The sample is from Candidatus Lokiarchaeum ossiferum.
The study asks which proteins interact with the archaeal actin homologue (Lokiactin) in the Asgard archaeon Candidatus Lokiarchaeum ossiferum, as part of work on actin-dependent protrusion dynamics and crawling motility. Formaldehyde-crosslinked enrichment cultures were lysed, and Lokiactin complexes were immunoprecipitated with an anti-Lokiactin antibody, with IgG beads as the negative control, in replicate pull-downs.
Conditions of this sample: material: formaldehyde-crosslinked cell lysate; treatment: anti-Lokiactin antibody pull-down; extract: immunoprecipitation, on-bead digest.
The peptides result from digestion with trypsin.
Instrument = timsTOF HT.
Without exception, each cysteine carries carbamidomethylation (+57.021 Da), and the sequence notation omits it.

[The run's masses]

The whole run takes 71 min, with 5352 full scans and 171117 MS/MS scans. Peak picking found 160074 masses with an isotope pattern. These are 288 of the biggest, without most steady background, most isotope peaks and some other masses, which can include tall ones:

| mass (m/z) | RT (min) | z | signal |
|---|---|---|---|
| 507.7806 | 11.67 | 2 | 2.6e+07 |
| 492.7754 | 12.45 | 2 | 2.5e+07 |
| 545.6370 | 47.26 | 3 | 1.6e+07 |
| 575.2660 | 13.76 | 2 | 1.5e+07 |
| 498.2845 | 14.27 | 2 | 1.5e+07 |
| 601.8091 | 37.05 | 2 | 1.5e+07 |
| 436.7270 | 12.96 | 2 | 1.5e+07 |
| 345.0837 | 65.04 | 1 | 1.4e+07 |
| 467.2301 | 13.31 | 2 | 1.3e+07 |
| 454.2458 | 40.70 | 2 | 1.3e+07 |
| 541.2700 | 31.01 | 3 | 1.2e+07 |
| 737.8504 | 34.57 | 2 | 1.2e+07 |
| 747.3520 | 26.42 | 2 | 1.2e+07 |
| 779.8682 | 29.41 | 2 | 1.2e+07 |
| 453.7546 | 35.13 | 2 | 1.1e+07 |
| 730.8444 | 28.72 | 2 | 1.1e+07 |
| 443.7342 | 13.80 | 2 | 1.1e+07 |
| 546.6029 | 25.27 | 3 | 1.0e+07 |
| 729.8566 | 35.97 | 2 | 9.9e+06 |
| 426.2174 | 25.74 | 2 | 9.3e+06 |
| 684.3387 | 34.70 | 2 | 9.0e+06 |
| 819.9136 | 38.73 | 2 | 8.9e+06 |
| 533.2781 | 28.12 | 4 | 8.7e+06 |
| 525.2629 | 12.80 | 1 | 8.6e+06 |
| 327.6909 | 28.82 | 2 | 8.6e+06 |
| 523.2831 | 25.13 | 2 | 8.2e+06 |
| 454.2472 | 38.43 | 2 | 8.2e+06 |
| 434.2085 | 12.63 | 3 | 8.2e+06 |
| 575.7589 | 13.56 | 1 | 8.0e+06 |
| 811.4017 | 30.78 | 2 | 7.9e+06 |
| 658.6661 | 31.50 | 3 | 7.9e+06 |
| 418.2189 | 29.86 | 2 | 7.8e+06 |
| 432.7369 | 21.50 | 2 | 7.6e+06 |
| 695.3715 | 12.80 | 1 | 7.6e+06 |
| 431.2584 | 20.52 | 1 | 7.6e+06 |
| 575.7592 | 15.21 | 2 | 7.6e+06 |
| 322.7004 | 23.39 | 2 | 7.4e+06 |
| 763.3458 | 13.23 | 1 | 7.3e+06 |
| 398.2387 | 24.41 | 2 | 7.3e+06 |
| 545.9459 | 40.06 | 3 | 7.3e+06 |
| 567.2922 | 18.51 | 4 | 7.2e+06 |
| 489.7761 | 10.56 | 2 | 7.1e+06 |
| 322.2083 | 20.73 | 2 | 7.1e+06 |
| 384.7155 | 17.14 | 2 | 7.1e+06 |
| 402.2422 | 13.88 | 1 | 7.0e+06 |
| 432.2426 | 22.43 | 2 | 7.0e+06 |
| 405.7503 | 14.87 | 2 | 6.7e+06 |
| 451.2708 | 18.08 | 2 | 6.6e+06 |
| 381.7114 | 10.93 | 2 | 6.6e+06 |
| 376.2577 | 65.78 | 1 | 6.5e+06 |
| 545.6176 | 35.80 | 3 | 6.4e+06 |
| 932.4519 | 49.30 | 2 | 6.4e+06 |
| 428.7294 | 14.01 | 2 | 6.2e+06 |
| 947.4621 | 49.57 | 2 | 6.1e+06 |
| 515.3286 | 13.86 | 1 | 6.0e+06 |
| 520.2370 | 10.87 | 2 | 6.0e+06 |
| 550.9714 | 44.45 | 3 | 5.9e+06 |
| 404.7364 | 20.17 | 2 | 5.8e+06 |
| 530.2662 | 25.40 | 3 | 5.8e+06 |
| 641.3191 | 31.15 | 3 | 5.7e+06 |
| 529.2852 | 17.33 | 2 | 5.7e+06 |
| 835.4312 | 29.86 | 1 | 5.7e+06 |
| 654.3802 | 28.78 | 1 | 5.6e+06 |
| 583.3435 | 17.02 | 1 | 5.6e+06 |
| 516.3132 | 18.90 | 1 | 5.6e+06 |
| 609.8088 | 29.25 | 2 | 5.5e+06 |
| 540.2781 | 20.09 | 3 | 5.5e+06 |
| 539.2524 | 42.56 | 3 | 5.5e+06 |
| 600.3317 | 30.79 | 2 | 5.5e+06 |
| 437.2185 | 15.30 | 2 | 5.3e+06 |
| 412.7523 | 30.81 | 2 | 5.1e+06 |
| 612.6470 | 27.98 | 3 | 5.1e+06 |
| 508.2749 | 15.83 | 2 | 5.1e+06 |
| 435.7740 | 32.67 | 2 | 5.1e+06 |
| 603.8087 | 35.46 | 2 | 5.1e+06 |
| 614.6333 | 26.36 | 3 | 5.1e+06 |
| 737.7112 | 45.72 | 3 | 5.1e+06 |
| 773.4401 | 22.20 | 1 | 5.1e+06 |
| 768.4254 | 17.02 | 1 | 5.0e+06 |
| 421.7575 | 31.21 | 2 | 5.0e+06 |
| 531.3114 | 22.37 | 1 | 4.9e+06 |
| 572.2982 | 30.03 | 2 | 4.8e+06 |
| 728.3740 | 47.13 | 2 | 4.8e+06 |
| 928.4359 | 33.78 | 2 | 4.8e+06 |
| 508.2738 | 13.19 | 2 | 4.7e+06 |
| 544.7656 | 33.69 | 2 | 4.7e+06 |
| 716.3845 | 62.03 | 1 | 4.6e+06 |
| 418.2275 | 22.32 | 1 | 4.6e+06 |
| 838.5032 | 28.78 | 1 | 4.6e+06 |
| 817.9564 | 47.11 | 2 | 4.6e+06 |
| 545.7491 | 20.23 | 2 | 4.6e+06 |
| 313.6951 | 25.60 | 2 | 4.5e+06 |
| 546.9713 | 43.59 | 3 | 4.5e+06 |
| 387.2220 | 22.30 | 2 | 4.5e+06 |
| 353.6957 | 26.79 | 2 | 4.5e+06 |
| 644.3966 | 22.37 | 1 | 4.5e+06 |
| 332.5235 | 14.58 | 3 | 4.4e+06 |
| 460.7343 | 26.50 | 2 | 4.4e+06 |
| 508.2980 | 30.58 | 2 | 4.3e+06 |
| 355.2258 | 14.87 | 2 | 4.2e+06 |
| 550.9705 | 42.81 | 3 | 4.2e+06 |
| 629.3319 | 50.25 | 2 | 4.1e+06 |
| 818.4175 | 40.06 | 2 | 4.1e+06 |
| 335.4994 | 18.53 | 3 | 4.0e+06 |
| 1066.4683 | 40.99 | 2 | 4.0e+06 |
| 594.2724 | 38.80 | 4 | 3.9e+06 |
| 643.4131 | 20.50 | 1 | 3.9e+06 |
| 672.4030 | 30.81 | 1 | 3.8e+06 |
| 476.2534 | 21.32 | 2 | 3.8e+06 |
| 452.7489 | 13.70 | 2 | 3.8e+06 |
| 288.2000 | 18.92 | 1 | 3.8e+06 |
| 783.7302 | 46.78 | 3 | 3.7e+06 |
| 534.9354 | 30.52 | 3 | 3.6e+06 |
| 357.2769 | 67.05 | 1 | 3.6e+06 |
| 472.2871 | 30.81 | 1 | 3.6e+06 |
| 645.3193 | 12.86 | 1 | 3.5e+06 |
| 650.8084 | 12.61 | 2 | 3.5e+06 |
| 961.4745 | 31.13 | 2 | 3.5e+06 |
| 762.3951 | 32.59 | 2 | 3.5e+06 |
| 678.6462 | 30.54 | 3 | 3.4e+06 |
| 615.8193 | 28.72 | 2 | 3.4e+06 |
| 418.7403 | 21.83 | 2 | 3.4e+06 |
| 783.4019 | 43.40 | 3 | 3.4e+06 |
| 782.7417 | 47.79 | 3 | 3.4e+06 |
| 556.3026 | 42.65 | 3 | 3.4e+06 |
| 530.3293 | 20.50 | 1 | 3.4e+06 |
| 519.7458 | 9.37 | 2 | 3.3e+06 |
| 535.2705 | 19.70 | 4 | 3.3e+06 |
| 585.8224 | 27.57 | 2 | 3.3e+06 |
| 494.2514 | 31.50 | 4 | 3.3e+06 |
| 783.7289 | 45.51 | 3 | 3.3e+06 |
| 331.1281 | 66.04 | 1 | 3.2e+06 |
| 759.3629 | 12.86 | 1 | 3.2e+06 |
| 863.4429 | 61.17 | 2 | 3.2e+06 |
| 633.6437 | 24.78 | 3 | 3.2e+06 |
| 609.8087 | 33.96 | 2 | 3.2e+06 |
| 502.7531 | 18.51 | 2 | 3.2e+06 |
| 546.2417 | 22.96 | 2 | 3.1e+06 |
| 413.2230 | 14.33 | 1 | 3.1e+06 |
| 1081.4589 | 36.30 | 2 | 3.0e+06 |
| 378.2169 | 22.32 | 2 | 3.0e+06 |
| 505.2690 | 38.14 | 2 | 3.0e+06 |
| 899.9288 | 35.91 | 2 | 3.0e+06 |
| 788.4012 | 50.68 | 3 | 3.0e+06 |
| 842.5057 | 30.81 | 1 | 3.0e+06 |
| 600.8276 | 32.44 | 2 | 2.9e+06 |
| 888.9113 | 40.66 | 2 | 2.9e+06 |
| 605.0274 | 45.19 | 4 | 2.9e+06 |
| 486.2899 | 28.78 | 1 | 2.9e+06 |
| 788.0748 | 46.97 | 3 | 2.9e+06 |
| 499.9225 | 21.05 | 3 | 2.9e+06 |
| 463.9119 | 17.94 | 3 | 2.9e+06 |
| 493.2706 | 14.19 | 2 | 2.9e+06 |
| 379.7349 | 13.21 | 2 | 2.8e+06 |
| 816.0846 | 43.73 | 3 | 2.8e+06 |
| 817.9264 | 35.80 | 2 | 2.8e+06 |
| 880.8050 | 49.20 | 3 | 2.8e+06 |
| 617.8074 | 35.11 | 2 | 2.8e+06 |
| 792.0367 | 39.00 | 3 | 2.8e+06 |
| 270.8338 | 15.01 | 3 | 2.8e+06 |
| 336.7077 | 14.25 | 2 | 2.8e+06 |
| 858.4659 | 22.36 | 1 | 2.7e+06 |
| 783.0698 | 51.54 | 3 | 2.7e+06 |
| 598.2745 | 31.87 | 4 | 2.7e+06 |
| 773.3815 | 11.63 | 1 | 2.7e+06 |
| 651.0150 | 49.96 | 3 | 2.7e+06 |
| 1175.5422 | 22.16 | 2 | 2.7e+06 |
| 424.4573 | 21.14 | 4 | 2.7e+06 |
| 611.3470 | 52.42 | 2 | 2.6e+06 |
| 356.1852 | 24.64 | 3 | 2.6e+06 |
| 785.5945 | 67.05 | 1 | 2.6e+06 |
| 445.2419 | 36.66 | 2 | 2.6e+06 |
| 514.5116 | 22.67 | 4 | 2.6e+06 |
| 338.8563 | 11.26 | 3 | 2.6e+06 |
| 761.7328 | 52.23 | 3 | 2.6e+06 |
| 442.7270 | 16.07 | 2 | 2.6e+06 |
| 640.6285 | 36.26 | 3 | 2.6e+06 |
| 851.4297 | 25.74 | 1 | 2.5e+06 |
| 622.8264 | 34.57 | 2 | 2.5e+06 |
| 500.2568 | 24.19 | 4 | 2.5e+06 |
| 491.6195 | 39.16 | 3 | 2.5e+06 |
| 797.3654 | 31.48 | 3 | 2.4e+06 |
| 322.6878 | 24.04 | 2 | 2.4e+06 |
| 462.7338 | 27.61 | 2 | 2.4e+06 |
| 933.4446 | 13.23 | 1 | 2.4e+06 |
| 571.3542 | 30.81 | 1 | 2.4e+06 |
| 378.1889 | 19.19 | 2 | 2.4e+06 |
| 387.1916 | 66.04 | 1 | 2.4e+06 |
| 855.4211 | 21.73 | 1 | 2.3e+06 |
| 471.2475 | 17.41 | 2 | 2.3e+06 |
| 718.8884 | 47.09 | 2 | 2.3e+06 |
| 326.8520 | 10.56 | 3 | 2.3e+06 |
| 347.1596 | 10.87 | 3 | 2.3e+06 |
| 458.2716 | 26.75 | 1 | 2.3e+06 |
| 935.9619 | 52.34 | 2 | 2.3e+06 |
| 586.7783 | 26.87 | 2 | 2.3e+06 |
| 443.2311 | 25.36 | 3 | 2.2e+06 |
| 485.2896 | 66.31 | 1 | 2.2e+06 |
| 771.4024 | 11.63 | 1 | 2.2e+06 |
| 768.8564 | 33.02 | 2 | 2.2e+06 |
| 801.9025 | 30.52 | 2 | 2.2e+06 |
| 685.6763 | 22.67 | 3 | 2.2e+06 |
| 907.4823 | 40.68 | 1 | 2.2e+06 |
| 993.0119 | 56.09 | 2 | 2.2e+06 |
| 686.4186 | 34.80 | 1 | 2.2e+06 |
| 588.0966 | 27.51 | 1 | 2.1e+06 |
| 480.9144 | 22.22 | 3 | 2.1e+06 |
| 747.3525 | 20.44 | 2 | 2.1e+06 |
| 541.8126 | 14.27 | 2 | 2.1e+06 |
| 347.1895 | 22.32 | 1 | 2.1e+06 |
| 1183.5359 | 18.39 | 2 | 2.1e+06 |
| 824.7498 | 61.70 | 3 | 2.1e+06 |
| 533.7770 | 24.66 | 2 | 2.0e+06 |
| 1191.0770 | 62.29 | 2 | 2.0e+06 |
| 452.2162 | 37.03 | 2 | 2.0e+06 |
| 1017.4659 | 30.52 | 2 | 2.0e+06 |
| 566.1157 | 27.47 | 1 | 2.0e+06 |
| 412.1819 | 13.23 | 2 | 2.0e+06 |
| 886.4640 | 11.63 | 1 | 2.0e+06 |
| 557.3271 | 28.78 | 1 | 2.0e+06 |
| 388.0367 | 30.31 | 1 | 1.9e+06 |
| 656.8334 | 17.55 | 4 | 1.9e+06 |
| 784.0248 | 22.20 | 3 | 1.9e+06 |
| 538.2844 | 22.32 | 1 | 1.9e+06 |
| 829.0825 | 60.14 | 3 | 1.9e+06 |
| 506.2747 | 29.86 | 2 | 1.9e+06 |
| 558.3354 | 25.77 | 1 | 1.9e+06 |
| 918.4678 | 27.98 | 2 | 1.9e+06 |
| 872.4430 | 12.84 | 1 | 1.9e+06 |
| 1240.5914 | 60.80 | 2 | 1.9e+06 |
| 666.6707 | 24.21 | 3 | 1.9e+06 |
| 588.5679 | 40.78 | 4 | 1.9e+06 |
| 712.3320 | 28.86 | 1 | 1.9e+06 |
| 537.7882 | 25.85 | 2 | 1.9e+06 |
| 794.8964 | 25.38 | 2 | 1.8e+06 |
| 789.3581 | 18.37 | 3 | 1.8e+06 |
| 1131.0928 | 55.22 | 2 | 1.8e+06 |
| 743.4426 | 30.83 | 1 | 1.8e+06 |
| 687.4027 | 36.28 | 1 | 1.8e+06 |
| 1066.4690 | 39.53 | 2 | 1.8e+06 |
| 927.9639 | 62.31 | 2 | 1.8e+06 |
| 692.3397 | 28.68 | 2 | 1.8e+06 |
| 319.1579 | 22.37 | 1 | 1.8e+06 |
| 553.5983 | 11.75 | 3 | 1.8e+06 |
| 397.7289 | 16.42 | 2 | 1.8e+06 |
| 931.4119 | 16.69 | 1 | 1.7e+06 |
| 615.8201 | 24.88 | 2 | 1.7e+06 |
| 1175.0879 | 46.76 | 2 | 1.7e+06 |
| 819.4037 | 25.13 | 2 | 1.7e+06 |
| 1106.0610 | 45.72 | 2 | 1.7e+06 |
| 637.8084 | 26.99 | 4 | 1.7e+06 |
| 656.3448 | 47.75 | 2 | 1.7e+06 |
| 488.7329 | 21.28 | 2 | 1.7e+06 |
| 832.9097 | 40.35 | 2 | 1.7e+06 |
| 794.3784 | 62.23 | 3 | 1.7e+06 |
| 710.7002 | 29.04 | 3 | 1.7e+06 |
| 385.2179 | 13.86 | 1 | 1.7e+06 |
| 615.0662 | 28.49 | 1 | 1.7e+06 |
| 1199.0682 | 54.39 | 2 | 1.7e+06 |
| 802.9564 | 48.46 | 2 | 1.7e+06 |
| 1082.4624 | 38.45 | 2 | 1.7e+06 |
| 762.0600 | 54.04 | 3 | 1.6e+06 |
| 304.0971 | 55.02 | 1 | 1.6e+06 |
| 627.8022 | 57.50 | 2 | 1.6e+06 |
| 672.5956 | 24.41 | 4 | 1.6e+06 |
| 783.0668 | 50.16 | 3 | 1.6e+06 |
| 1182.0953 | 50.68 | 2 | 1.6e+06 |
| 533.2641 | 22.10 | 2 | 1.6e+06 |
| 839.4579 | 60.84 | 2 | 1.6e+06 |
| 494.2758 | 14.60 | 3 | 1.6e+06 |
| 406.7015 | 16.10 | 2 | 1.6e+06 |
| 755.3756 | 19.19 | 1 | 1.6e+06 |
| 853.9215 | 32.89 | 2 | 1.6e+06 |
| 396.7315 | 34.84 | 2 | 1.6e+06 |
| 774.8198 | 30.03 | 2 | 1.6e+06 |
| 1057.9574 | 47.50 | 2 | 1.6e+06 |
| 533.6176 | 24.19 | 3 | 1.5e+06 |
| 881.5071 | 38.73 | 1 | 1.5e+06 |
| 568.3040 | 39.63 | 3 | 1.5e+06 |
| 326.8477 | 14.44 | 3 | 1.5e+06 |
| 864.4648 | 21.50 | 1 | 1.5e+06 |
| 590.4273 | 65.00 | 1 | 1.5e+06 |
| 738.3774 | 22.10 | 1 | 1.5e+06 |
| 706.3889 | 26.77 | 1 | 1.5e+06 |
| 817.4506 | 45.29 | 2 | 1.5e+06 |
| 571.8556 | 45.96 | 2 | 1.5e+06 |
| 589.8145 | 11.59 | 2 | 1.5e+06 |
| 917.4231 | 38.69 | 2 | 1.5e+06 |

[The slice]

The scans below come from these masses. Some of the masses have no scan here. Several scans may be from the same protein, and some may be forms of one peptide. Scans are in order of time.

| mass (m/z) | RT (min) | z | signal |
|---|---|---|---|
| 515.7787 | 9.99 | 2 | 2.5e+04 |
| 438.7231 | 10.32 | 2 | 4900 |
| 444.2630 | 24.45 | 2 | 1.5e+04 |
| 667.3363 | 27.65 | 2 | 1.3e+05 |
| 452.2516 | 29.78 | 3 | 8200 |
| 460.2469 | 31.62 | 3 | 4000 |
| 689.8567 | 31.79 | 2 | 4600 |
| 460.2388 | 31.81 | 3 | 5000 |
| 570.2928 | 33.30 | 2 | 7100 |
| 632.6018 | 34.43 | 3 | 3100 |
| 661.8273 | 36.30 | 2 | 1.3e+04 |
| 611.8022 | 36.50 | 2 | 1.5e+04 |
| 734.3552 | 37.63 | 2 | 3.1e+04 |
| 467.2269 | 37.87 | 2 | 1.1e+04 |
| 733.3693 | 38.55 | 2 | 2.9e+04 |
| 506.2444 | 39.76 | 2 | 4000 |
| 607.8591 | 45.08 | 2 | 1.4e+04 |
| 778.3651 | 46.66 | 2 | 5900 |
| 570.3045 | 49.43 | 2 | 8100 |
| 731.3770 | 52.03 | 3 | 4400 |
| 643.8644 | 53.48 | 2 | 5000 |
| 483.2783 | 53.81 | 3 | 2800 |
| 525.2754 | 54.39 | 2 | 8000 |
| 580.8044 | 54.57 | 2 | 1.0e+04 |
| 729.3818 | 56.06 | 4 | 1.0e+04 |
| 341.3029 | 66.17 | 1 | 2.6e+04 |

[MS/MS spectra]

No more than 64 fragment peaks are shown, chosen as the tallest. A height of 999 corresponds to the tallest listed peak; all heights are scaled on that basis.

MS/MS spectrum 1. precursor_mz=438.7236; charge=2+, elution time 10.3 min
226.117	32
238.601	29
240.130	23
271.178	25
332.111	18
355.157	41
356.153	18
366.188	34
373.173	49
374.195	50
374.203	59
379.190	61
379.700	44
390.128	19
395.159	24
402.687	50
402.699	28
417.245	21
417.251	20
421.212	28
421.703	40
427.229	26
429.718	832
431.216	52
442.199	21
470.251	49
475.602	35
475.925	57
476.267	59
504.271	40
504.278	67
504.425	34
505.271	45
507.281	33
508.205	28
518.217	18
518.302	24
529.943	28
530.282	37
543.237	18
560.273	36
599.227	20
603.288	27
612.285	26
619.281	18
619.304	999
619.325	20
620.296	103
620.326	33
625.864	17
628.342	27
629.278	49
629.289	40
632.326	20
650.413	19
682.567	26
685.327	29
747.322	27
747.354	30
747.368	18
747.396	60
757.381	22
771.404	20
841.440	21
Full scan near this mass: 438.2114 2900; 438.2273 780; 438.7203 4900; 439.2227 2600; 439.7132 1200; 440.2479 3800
Possible identities:
  EKDSEIR | good, 85%
Protein: Glutamyl-tRNA(Gln) amidotransferase subunit E (gatE, A0ABY6HRA0)
Peaks accounted for: 417.245 y3, 504.278 y4, 619.304 y5, 747.396 y6, 374.203 y6++, 373.173 b3, 271.178 y2-NH3, 429.718 p-H2O++, 332.111 int. DSE

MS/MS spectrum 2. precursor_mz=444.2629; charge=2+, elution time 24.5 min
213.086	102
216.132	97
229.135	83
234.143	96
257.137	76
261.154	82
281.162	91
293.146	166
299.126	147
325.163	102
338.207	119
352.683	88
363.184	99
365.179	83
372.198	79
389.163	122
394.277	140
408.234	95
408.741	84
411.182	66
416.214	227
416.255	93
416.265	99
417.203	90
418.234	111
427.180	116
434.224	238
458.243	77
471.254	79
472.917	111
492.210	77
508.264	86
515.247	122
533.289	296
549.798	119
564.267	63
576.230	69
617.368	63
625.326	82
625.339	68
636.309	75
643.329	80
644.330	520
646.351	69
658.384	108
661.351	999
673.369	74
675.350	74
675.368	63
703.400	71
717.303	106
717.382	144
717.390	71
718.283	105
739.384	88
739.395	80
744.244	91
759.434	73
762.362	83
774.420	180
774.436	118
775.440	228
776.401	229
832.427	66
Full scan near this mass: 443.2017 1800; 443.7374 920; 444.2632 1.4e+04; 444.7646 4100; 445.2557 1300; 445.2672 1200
Possible identities:
  LIQVAESK | good, 95%
Protein: Glutamyl-tRNA(Gln) amidotransferase subunit E (gatE, A0ABY6HRA0)
Peaks accounted for: 234.143 y2, 363.184 y3, 434.224 y4, 533.289 y5, 661.351 y6, 774.436 y7, 216.132 y2-H2O, 416.214 y4-H2O, 417.203 y4-NH3, 643.329 y6-H2O, 644.330 y6-NH3, 338.207 b3-NH3

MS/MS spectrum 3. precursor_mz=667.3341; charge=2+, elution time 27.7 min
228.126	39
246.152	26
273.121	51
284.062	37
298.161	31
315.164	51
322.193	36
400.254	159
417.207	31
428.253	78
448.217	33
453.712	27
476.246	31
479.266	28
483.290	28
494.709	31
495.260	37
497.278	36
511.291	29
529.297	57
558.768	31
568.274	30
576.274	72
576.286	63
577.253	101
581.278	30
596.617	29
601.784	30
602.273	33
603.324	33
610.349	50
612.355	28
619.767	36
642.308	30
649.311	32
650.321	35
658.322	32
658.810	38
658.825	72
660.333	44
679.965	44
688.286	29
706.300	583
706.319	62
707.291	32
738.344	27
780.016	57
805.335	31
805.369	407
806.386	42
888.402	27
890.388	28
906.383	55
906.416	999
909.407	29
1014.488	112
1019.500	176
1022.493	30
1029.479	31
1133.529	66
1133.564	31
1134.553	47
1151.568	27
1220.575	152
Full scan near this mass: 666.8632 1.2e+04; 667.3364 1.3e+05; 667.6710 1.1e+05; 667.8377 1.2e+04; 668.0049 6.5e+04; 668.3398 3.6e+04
Possible identities:
  ISNITVEEDSAR | firm, 99%
Protein: Glutamyl-tRNA(Gln) amidotransferase subunit E (gatE, A0ABY6HRA0)
Peaks accounted for: 246.152 y2, 448.217 y4, 577.253 y5, 706.300 y6, 805.369 y7, 906.416 y8, 453.712 y8++, 1019.500 y9, 1133.529 y10, 1220.575 y11, 315.164 b3, 428.253 b4, 529.297 b5, 688.286 y6-H2O, 888.402 y8-H2O, 558.768 y10-NH3++, 601.784 y11-H2O++, 602.273 y11-NH3++, 511.291 b5-H2O, 610.349 b6-H2O, 400.254 a4, 658.322 p-H2O++, 658.825 p-NH3++

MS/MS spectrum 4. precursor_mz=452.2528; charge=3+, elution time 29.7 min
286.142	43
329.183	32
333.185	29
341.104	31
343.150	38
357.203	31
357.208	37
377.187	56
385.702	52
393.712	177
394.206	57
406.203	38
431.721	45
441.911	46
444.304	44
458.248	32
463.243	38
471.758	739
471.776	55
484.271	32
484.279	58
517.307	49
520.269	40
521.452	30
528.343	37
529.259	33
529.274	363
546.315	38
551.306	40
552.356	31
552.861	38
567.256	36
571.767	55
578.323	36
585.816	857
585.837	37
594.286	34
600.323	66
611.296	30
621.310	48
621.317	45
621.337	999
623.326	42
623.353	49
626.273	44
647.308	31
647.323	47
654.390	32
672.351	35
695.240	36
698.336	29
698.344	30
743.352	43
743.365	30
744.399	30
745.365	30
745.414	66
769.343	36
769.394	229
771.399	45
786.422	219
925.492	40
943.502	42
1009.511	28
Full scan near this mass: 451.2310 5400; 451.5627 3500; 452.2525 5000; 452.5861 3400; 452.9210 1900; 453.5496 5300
Possible identities:
  IALDGVPQETRR | good, 90%
Protein: Glutamyl-tRNA(Gln) amidotransferase subunit E (gatE, A0ABY6HRA0)
Peaks accounted for: 786.422 y6, 393.712 y6++, 471.758 y8++, 529.274 y9++, 585.816 y10++, 621.337 y11++, 672.351 y5-NH3, 769.394 y6-NH3, 925.492 y8-NH3, 463.243 y8-NH3++, 520.269 y9-H2O++, 286.142 int. LDG

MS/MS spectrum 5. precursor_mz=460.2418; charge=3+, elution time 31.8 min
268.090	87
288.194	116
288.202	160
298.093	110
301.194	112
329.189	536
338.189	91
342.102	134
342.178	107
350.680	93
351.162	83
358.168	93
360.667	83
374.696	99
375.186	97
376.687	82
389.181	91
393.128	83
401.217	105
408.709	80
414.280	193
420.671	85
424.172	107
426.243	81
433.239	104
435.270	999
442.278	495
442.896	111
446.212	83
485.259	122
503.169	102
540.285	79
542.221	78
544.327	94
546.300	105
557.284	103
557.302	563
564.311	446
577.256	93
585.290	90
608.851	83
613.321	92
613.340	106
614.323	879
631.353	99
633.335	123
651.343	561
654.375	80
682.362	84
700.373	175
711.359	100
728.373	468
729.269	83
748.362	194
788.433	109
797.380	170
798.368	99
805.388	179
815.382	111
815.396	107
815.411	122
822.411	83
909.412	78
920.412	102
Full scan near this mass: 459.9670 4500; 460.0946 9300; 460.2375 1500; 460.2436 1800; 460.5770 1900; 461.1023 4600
Possible identities:
  RATLDGNSEFLR | firm, 99%
Protein: Glutamyl-tRNA(Gln) amidotransferase subunit E (gatE, A0ABY6HRA0)
Peaks accounted for: 288.202 y2, 435.270 y3, 564.311 y4, 651.343 y5, 822.411 y7, 329.189 b3, 442.278 b4, 557.302 b5, 614.323 b6, 728.373 b7, 815.396 b8, 546.300 y4-H2O, 633.335 y5-H2O, 748.362 y6-NH3, 805.388 y7-NH3, 920.412 y8-NH3, 797.380 b8-H2O, 798.368 b8-NH3, 301.194 a3, 414.280 a4, 700.373 a7

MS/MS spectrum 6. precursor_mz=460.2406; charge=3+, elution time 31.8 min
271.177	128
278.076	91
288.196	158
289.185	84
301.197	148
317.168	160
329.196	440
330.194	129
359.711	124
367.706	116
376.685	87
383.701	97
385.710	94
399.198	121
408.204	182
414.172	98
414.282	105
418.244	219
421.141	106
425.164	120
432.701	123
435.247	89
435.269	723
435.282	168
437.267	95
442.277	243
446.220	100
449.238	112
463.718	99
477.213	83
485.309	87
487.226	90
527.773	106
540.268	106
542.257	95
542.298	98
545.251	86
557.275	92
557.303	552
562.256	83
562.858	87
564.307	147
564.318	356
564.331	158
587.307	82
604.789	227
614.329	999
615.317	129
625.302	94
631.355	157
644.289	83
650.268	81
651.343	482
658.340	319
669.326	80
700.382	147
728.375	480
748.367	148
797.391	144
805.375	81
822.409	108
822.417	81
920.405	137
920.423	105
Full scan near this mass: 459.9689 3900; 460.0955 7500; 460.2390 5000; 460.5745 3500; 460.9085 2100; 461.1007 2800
The same precursor as scan 5 and at about the same time. The peaks in common include that scan's b4, b5, b6, b7, y3, y4, y5 and y7.
Possible identities:
  RATLDGNSEFLR | firm, 99%
Protein: Glutamyl-tRNA(Gln) amidotransferase subunit E (gatE, A0ABY6HRA0)
Peaks accounted for: 435.269 y3, 564.318 y4, 651.343 y5, 822.409 y7, 329.196 b3, 442.277 b4, 557.303 b5, 614.329 b6, 728.375 b7, 408.204 b8++, 271.177 y2-NH3, 418.244 y3-NH3, 317.168 y5-H2O++, 748.367 y6-NH3, 805.375 y7-NH3, 920.405 y8-NH3, 540.268 b5-NH3, 797.391 b8-H2O, 399.198 b8-H2O++, 463.718 b9-H2O++, 301.197 a3, 414.282 a4

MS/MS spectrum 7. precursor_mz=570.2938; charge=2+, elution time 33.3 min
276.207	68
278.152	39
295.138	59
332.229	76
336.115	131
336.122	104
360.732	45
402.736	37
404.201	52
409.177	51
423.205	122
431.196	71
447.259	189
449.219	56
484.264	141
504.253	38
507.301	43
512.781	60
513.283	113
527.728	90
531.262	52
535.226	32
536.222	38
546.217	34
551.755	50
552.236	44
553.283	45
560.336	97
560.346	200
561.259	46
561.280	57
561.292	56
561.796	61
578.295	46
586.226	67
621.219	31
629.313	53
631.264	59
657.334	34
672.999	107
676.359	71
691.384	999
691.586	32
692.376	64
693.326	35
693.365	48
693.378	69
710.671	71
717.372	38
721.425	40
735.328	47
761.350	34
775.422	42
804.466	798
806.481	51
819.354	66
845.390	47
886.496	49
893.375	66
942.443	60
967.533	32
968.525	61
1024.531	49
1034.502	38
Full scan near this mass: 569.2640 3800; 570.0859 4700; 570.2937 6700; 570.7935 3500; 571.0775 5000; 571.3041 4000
Possible identities:
  DGYLMLDGKK | firm, 99%
Protein: Glutamyl-tRNA(Gln) amidotransferase subunit E (gatE, A0ABY6HRA0)
Peaks accounted for: 332.229 y3, 447.259 y4, 560.336 y5, 691.384 y6, 804.466 y7, 402.736 y7++, 967.533 y8, 484.264 y8++, 1024.531 y9, 512.781 y9++, 336.122 b3, 693.326 b6, 431.196 b4-H2O, 561.292 p-H2O++, 561.796 p-H2O++ isotope

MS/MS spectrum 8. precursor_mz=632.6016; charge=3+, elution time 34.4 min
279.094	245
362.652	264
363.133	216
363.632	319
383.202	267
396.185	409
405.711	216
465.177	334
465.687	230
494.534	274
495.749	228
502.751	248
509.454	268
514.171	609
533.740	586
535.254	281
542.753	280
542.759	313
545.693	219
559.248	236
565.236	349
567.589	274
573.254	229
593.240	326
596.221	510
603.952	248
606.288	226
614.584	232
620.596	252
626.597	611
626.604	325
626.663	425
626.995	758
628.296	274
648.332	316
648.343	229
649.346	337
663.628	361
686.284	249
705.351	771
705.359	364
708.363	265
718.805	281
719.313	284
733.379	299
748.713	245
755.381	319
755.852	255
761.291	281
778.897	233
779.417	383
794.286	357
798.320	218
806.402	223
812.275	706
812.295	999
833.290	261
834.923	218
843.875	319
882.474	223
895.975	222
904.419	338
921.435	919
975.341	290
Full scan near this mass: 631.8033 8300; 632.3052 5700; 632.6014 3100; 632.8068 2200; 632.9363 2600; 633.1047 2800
Possible identities:
  DHCTPGGSYDTGLDLCK | firm, 99%
Protein: Lysine--tRNA ligase (lysS, A0ABY6HSF0)
Peaks accounted for: 535.254 y4, 648.343 y5, 705.359 y6, 806.402 y7, 921.435 y8, 542.753 y9++, 514.171 b4, 363.133 b7++, 812.295 b8, 545.693 b10++, 596.221 b11++, 904.419 y8-NH3, 533.740 y9-H2O++, 794.286 b8-H2O, 626.597 p-H2O+++

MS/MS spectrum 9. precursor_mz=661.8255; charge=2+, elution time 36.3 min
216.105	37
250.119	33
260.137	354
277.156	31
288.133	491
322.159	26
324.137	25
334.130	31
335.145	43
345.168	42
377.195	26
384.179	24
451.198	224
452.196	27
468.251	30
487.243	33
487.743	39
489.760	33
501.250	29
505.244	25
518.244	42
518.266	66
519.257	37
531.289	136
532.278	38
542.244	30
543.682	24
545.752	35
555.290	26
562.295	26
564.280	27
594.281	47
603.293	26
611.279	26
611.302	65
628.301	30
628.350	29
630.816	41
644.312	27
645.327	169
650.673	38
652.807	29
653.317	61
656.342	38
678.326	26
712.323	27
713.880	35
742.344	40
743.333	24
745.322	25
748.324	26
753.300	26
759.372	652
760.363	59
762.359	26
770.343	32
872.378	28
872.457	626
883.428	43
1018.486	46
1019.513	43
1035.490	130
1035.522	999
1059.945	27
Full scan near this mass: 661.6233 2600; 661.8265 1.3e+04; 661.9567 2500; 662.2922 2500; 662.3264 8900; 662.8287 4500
Possible identities: not identified

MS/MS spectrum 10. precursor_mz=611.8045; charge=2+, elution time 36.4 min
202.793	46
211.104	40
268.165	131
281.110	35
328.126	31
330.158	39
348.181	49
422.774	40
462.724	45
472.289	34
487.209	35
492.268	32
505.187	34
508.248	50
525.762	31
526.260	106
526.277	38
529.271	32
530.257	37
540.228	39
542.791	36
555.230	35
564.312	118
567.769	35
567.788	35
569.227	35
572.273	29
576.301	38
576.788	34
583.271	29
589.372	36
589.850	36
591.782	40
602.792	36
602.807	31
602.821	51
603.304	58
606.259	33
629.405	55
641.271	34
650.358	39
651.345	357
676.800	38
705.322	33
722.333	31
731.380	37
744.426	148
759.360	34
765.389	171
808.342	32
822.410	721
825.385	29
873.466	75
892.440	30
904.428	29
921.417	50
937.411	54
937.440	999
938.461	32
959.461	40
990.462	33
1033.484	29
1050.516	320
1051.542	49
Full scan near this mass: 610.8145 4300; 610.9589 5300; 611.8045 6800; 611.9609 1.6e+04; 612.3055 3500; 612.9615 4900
Against scan 6, the neutral mass is about 156.11 Da lighter. Shared peaks include scan 6's y4, y5 and y7. Moved by the same mass: that scan's b7 to 572.273 (b6 here).
Possible identities:
  ATLDGNSEFLR | firm, 99%
Protein: Glutamyl-tRNA(Gln) amidotransferase subunit E (gatE, A0ABY6HRA0)
Peaks accounted for: 564.312 y4, 651.345 y5, 765.389 y6, 822.410 y7, 937.440 y8, 1050.516 y9, 525.762 y9++, 572.273 b6, 1033.484 y9-NH3, 567.769 y10-NH3++, 268.165 b3-H2O, 602.807 p-H2O++, 603.304 p-NH3++

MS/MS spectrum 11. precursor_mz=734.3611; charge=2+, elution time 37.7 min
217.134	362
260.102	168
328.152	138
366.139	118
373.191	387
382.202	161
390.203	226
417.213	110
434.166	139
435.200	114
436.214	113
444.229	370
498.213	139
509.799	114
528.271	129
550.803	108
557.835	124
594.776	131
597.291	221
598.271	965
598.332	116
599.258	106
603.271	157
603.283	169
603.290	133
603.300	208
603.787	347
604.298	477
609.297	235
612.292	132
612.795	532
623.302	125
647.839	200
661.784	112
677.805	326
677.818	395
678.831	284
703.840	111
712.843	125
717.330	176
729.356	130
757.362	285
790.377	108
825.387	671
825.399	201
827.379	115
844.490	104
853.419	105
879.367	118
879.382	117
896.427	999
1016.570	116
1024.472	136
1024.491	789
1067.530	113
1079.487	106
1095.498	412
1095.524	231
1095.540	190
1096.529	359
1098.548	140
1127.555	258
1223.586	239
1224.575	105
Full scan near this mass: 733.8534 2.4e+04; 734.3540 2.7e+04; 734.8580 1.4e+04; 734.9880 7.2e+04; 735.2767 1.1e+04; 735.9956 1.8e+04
Possible identities:
  IMQAQANIYEMR | firm, 99%
Protein: proteasome endopeptidase complex (NEF87_002449, A0ABY6HRM8)
Peaks accounted for: 435.200 y3, 598.271 y4, 825.387 y6, 896.427 y7, 1024.491 y8, 1095.524 y9, 1223.586 y10, 612.292 y10++, 677.818 y11++, 373.191 b3, 444.229 b4, 757.362 b7, 603.290 y10-H2O++, 603.787 y10-NH3++, 853.419 b8-NH3, 217.134 a2

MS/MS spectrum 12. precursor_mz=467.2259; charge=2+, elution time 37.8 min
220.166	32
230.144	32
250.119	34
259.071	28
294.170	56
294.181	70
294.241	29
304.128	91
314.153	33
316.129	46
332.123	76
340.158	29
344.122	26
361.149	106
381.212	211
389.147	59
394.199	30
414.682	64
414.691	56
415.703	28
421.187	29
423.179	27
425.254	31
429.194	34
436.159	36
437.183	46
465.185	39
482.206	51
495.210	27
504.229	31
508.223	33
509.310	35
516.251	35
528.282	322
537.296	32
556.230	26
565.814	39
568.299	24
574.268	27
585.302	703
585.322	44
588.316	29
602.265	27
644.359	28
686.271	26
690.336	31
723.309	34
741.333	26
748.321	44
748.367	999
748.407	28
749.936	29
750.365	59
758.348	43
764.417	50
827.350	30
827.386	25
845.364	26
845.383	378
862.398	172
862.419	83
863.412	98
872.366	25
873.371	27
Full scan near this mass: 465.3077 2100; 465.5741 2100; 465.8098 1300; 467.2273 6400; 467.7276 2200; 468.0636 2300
Possible identities:
  ANYGFSFK | firm, 99%
Protein: Glutamyl-tRNA(Gln) amidotransferase subunit E (gatE, A0ABY6HRA0)
Peaks accounted for: 294.181 y2, 381.212 y3, 528.282 y4, 585.302 y5, 748.367 y6, 845.383 y7-NH3, 332.123 b3-NH3, 389.147 b4-NH3, 482.206 int. NYGF

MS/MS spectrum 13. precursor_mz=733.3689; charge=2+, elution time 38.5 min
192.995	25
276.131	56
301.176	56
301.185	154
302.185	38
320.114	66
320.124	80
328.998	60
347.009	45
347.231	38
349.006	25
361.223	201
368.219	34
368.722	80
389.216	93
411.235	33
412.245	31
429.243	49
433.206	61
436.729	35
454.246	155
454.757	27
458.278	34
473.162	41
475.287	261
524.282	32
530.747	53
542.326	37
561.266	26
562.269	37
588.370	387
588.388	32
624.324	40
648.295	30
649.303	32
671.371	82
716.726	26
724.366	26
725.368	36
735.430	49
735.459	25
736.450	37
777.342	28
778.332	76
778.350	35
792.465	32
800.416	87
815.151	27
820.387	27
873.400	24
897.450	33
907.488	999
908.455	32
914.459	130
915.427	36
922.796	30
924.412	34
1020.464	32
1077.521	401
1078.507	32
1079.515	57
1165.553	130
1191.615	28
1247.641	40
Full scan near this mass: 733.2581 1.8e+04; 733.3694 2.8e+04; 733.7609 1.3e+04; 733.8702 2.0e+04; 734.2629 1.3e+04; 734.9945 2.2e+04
Possible identities:
  FAGIYNEEIQPGK | firm, 99%
Protein: Glutamyl-tRNA(Gln) amidotransferase subunit E (gatE, A0ABY6HRA0)
Peaks accounted for: 301.185 y3, 429.243 y4, 542.326 y5, 671.371 y6, 800.416 y7, 914.459 y8, 1077.521 y9, 1247.641 y11, 624.324 y11++, 276.131 b3, 389.216 b4, 924.412 b8, 1165.553 b10, 411.235 y4-H2O, 530.747 y9-NH3++, 649.303 b6-NH3, 777.342 b7-H2O, 778.332 b7-NH3, 1020.464 b9-NH3, 361.223 a4, 724.366 p-H2O++

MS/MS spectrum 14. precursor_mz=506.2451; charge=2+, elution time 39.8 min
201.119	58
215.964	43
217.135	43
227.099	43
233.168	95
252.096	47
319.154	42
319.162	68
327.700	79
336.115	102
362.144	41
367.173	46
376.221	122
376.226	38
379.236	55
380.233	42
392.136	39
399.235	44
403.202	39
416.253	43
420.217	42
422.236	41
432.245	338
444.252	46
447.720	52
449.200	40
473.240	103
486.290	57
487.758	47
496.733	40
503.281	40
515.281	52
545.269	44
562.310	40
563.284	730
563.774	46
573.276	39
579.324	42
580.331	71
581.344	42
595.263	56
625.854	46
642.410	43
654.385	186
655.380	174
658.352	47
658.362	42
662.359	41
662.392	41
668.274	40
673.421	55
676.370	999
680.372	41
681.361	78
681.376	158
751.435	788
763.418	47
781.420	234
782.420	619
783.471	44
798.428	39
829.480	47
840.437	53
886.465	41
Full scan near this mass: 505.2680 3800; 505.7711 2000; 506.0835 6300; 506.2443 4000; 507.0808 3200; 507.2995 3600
Against scan 7, the neutral mass is about 128.10 Da lighter. Shared peaks include scan 7's b3. Moved by the same mass, divided by the ion's charge: scan 7's y4 to 319.162 (y3 here), y5 to 432.245 (y4 here), y6 to 563.284 (y5 here), y7 to 676.370 (y6 here), y8++ to 420.217 (y7++ here).
Possible identities:
  DGYLMLDGK | firm, 98%
Protein: Glutamyl-tRNA(Gln) amidotransferase subunit E (gatE, A0ABY6HRA0)
Peaks accounted for: 319.162 y3, 432.245 y4, 563.284 y5, 676.370 y6, 420.217 y7++, 336.115 b3, 449.200 b4, 545.269 y5-H2O, 658.362 y6-H2O, 473.240 int. LMLD

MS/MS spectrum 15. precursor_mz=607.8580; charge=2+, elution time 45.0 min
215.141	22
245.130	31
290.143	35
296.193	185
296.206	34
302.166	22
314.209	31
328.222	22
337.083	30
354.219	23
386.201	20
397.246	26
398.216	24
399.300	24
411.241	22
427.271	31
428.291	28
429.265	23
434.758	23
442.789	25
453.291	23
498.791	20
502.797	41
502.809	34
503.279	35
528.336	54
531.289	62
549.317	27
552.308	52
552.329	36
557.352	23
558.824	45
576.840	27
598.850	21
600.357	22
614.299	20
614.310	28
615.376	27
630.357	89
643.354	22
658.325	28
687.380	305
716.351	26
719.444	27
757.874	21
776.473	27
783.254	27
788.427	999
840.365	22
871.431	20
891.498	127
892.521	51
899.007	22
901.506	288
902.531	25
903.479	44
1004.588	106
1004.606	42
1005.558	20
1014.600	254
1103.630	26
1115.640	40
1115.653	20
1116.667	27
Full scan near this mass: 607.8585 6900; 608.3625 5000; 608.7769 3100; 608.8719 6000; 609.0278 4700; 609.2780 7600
Possible identities:
  VTLITGVQLDR | firm, 99%
Protein: Glutamyl-tRNA(Gln) amidotransferase subunit E (gatE, A0ABY6HRA0)
Peaks accounted for: 290.143 y2, 531.289 y4, 630.357 y5, 687.380 y6, 788.427 y7, 901.506 y8, 1014.600 y9, 1115.640 y10, 314.209 b3, 528.336 b5, 386.201 y3-NH3, 498.791 y9-H2O++, 549.317 y10-H2O++, 296.193 b3-H2O, 598.850 p-H2O++, 215.141 int. TL, 328.222 int. TLI

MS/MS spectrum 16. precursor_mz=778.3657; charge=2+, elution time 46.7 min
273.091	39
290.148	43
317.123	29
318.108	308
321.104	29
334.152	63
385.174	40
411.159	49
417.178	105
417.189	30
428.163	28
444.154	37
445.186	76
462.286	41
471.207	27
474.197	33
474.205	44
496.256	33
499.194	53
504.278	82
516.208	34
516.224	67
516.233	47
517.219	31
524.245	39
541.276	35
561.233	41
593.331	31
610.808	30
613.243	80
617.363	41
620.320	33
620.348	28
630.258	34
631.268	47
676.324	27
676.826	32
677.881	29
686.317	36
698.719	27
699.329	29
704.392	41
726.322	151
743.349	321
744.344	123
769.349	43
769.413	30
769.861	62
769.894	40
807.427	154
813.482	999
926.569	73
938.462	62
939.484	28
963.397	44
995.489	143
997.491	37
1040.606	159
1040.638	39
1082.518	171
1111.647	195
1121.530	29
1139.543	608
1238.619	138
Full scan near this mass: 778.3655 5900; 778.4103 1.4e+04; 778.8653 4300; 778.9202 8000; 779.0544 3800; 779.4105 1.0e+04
Possible identities:
  DAMVGSGMDVMTITK | firm, 99%
Protein: proteasome endopeptidase complex (NEF87_002449, A0ABY6HRM8)
Peaks accounted for: 462.286 y4, 593.331 y5, 807.427 y7, 938.462 y8, 995.489 y9, 1082.518 y10, 1139.543 y11, 1238.619 y12, 318.108 b3, 417.178 b4, 474.205 b5, 561.233 b6, 963.397 b10, 1121.530 y11-H2O, 610.808 y12-H2O++, 676.324 y13-H2O++, 676.826 y13-NH3++, 769.349 p-H2O++, 769.861 p-NH3++

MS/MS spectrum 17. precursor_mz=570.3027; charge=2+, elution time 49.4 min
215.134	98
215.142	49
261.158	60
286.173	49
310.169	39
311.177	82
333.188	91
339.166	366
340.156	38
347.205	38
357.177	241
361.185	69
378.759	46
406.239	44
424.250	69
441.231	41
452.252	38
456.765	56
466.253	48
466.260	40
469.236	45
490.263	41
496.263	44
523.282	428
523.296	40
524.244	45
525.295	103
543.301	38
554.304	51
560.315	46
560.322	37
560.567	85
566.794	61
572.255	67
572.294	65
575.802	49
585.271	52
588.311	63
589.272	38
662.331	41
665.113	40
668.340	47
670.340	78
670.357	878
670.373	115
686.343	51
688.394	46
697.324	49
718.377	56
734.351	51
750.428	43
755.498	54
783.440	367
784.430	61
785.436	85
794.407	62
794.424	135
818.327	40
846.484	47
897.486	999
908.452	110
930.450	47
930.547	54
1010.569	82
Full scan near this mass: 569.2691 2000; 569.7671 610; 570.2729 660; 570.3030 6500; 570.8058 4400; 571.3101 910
Possible identities:
  EINLFGGVYK | firm, 99%
Protein: Uncharacterized protein (NEF87_002529, A0ABY6HUV7)
Peaks accounted for: 466.260 y4, 523.282 y5, 670.357 y6, 783.440 y7, 897.486 y8, 1010.569 y9, 357.177 b3, 339.166 b3-H2O, 452.252 b4-H2O, 215.142 a2, 261.158 int. LF, 361.185 int. FGGV

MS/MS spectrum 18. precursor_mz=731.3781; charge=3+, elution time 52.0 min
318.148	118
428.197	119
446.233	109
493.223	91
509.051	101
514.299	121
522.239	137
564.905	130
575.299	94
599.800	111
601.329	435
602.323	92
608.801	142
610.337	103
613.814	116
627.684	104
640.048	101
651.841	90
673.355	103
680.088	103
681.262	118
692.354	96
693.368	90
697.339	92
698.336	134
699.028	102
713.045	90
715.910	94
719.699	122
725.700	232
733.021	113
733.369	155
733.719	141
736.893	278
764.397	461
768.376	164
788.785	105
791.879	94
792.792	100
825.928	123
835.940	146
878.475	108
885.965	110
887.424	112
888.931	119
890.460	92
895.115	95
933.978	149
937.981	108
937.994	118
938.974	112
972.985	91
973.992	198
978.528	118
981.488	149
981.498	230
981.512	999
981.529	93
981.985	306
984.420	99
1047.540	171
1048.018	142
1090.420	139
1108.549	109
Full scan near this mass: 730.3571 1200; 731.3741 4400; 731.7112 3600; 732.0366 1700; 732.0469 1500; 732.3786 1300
Possible identities:
  VMSGFSLNHQLTIYSPIER | good, 90%
Protein: Uncharacterized protein (NEF87_004633, A0ABY6HY84)
Peaks accounted for: 514.299 y4, 601.329 y5, 764.397 y6, 978.528 y8, 610.337 y10++, 835.940 y14++, 937.994 y16++, 981.512 y17++, 318.148 b3, 522.239 b5, 972.985 y17-NH3++, 725.700 p-NH3+++

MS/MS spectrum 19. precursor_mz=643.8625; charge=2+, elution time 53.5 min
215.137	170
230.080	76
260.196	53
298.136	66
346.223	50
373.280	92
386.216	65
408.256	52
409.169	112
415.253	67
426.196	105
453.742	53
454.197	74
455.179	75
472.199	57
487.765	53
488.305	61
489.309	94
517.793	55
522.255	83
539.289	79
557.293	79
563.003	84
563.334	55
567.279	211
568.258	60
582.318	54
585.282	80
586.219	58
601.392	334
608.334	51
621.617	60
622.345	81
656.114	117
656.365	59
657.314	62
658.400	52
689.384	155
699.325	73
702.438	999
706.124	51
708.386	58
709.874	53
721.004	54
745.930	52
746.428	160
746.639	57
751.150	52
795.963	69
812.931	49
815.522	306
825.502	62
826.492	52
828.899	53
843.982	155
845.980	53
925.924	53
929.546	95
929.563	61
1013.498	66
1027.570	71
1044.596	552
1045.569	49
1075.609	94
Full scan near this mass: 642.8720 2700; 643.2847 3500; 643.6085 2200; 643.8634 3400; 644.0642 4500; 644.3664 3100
Possible identities:
  ELDNITIDLIK | firm, 99%
Protein: Uncharacterized protein (NEF87_002529, A0ABY6HUV7)
Peaks accounted for: 260.196 y2, 373.280 y3, 488.305 y4, 601.392 y5, 702.438 y6, 815.522 y7, 929.563 y8, 1044.596 y9, 472.199 b4, 585.282 b5, 1027.570 y9-NH3, 454.197 b4-H2O, 455.179 b4-NH3, 567.279 b5-H2O, 568.258 b5-NH3, 215.137 a2, 557.293 a5

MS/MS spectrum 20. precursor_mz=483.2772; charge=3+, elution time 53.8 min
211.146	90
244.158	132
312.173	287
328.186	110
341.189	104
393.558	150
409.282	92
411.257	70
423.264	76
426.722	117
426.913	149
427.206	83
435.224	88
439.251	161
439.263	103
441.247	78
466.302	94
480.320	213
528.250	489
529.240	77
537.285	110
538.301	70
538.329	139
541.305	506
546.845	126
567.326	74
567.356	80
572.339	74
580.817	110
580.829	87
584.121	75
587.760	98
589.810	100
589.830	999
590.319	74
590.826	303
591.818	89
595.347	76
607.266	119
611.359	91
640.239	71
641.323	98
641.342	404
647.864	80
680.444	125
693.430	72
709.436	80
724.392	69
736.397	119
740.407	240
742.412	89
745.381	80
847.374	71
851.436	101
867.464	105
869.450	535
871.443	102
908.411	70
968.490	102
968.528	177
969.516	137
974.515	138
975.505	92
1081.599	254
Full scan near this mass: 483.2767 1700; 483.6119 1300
Possible identities:
  LGVPLVEVITDHR | firm, 99%
Protein: Glutamyl-tRNA(Gln) amidotransferase subunit E (gatE, A0ABY6HRA0)
Peaks accounted for: 312.173 y2, 427.206 y3, 528.250 y4, 641.342 y5, 740.407 y6, 869.450 y7, 435.224 y7++, 968.528 y8, 1081.599 y9, 541.305 y9++, 589.830 y10++, 393.558 y10+++, 480.320 b5, 851.436 y7-H2O, 426.722 y7-NH3++, 580.829 y10-H2O++, 211.146 int. PL, 328.186 int. VEV, 409.282 int. VPLV

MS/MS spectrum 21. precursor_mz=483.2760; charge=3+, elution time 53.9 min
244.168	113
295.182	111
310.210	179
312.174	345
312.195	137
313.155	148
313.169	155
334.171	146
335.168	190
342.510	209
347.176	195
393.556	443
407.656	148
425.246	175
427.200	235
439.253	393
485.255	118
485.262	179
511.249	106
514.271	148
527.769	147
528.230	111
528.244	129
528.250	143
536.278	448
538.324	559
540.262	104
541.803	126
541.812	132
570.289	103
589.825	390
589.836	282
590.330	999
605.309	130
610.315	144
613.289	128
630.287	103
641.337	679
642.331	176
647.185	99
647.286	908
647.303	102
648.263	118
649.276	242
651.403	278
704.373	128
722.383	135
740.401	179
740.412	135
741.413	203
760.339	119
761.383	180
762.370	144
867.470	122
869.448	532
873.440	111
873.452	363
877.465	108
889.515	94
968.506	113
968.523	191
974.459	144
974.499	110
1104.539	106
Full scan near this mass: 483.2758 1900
The same precursor as scan 20 and at about the same time. The peaks in common include that scan's y3, y4, y5, y6, y7, y8, y10++ and y10+++.
Possible identities:
  LGVPLVEVITDHR | firm, 99%
Protein: Glutamyl-tRNA(Gln) amidotransferase subunit E (gatE, A0ABY6HRA0)
Peaks accounted for: 312.174 y2, 427.200 y3, 528.250 y4, 641.337 y5, 740.401 y6, 869.448 y7, 968.523 y8, 589.825 y10++, 393.556 y10+++, 722.383 y6-H2O, 310.210 int. VPL, 439.253 int. PLVE, 538.324 int. PLVEV, 651.403 int. PLVEVI

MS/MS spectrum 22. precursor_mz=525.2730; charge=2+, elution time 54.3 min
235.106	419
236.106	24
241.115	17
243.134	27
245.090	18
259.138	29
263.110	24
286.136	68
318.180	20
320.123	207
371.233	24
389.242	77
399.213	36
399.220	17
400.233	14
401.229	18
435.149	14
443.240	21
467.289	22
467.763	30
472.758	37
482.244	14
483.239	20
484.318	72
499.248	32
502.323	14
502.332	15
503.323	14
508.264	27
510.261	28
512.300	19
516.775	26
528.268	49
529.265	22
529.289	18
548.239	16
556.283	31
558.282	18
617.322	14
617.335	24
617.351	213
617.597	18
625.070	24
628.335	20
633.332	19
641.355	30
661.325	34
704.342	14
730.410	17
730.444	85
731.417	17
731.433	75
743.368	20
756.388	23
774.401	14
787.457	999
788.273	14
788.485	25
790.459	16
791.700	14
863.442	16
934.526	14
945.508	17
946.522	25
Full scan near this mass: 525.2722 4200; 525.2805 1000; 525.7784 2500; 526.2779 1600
Possible identities:
  DFGLDILEK | good, 90%
Protein: Glutamyl-tRNA(Gln) amidotransferase subunit E (gatE, A0ABY6HRA0)
Peaks accounted for: 389.242 y3, 502.323 y4, 617.351 y5, 730.444 y6, 787.457 y7, 934.526 y8, 467.763 y8++, 320.123 b3, 548.239 b5, 661.325 b6, 774.401 b7, 371.233 y3-H2O, 484.318 y4-H2O, 245.090 b2-H2O, 756.388 b7-H2O, 235.106 a2, 516.775 p-NH3++, 243.134 int. LE, 318.180 int. FGL

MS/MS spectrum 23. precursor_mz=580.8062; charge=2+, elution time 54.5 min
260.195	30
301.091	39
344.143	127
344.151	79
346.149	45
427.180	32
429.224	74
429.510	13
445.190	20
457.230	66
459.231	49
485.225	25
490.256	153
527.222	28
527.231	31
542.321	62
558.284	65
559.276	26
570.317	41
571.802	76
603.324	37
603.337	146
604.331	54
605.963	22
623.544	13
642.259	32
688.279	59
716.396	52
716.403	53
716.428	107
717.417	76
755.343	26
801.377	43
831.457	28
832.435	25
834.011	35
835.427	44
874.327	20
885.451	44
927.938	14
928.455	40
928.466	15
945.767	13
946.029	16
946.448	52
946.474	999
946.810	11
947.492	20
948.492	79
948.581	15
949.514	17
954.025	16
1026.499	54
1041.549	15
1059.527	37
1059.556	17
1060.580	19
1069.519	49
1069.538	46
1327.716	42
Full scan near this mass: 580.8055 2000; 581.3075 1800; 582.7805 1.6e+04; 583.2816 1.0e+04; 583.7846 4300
Possible identities:
  TIDDILDDLK | firm, 99%
Protein: Glutamyl-tRNA(Gln) amidotransferase subunit E (gatE, A0ABY6HRA0)
Peaks accounted for: 260.195 y2, 490.256 y4, 603.337 y5, 716.428 y6, 831.457 y7, 946.474 y8, 1059.556 y9, 445.190 b4, 558.284 b5, 928.466 y8-H2O, 1041.549 y9-H2O, 427.180 b4-H2O, 571.802 p-H2O++, 457.230 int. IDDI

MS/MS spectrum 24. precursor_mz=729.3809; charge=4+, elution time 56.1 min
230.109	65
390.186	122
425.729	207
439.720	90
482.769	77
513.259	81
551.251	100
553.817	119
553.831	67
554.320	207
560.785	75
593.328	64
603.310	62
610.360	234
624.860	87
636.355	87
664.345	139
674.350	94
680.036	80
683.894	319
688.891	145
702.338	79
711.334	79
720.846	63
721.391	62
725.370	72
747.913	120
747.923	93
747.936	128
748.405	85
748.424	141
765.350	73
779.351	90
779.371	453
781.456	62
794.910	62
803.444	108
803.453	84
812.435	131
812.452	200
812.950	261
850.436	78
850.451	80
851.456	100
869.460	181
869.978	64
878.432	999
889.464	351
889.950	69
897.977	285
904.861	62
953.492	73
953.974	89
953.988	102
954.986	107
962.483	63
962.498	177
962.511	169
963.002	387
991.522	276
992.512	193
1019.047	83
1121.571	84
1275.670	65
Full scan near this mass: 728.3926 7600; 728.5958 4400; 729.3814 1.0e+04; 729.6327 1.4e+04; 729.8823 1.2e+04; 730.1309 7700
Possible identities: no confident match

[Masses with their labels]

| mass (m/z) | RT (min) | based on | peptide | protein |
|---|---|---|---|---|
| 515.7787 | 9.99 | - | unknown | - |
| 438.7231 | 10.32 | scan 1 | EKDSEIR | gatE |
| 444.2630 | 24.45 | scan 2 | LIQVAESK | gatE |
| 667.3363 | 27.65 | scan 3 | ISNITVEEDSAR | gatE |
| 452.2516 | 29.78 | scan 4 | IALDGVPQETRR | gatE |
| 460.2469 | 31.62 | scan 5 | RATLDGNSEFLR | gatE |
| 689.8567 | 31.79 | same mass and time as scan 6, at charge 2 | RATLDGNSEFLR | gatE |
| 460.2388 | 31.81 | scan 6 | RATLDGNSEFLR | gatE |
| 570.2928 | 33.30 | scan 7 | DGYLMLDGKK | gatE |
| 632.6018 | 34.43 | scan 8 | DHCTPGGSYDTGLDLCK | lysS |
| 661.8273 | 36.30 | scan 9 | unknown | - |
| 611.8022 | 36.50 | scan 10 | ATLDGNSEFLR | gatE |
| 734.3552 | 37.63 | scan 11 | IMQAQANIYEMR | proteasome endopeptidase complex (A0ABY6HRM8) |
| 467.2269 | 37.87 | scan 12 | ANYGFSFK | gatE |
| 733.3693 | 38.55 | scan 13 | FAGIYNEEIQPGK | gatE |
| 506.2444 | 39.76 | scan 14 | DGYLMLDGK | gatE |
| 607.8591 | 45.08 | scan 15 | VTLITGVQLDR | gatE |
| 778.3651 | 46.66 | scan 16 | DAMVGSGMDVMTITK | proteasome endopeptidase complex (A0ABY6HRM8) |
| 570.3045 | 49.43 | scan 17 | EINLFGGVYK | Uncharacterized protein (A0ABY6HUV7) |
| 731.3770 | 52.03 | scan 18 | VMSGFSLNHQLTIYSPIER | Uncharacterized protein (A0ABY6HY84) |
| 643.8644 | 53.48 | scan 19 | ELDNITIDLIK | Uncharacterized protein (A0ABY6HUV7) |
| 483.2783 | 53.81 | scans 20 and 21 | LGVPLVEVITDHR | gatE |
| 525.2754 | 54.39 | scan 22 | DFGLDILEK | gatE |
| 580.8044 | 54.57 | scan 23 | TIDDILDDLK | gatE |
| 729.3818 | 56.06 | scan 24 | unknown | - |
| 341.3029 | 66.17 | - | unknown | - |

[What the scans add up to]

- Scans 1, 2, 3, 4, 5, 6, 7, 10, 12, 13, 14, 15, 20, 21, 22 and 23: 14 peptides of Glutamyl-tRNA(Gln) amidotransferase subunit E (gatE, A0ABY6HRA0). These scans cover residues 150-159, 162-173, 191-203, 319-351, 382-388, 422-444, 488-495, 580-589 and 619-626 of its 664 residues.
- Scans 11 and 16: 2 peptides of proteasome endopeptidase complex (NEF87_002449, A0ABY6HRM8). These scans cover residues 68-79 and 178-192 of its 207 residues.
- Scans 17 and 19: 2 peptides of Uncharacterized protein (NEF87_002529, A0ABY6HUV7). These scans cover residues 11-20 and 49-59 of its 109 residues.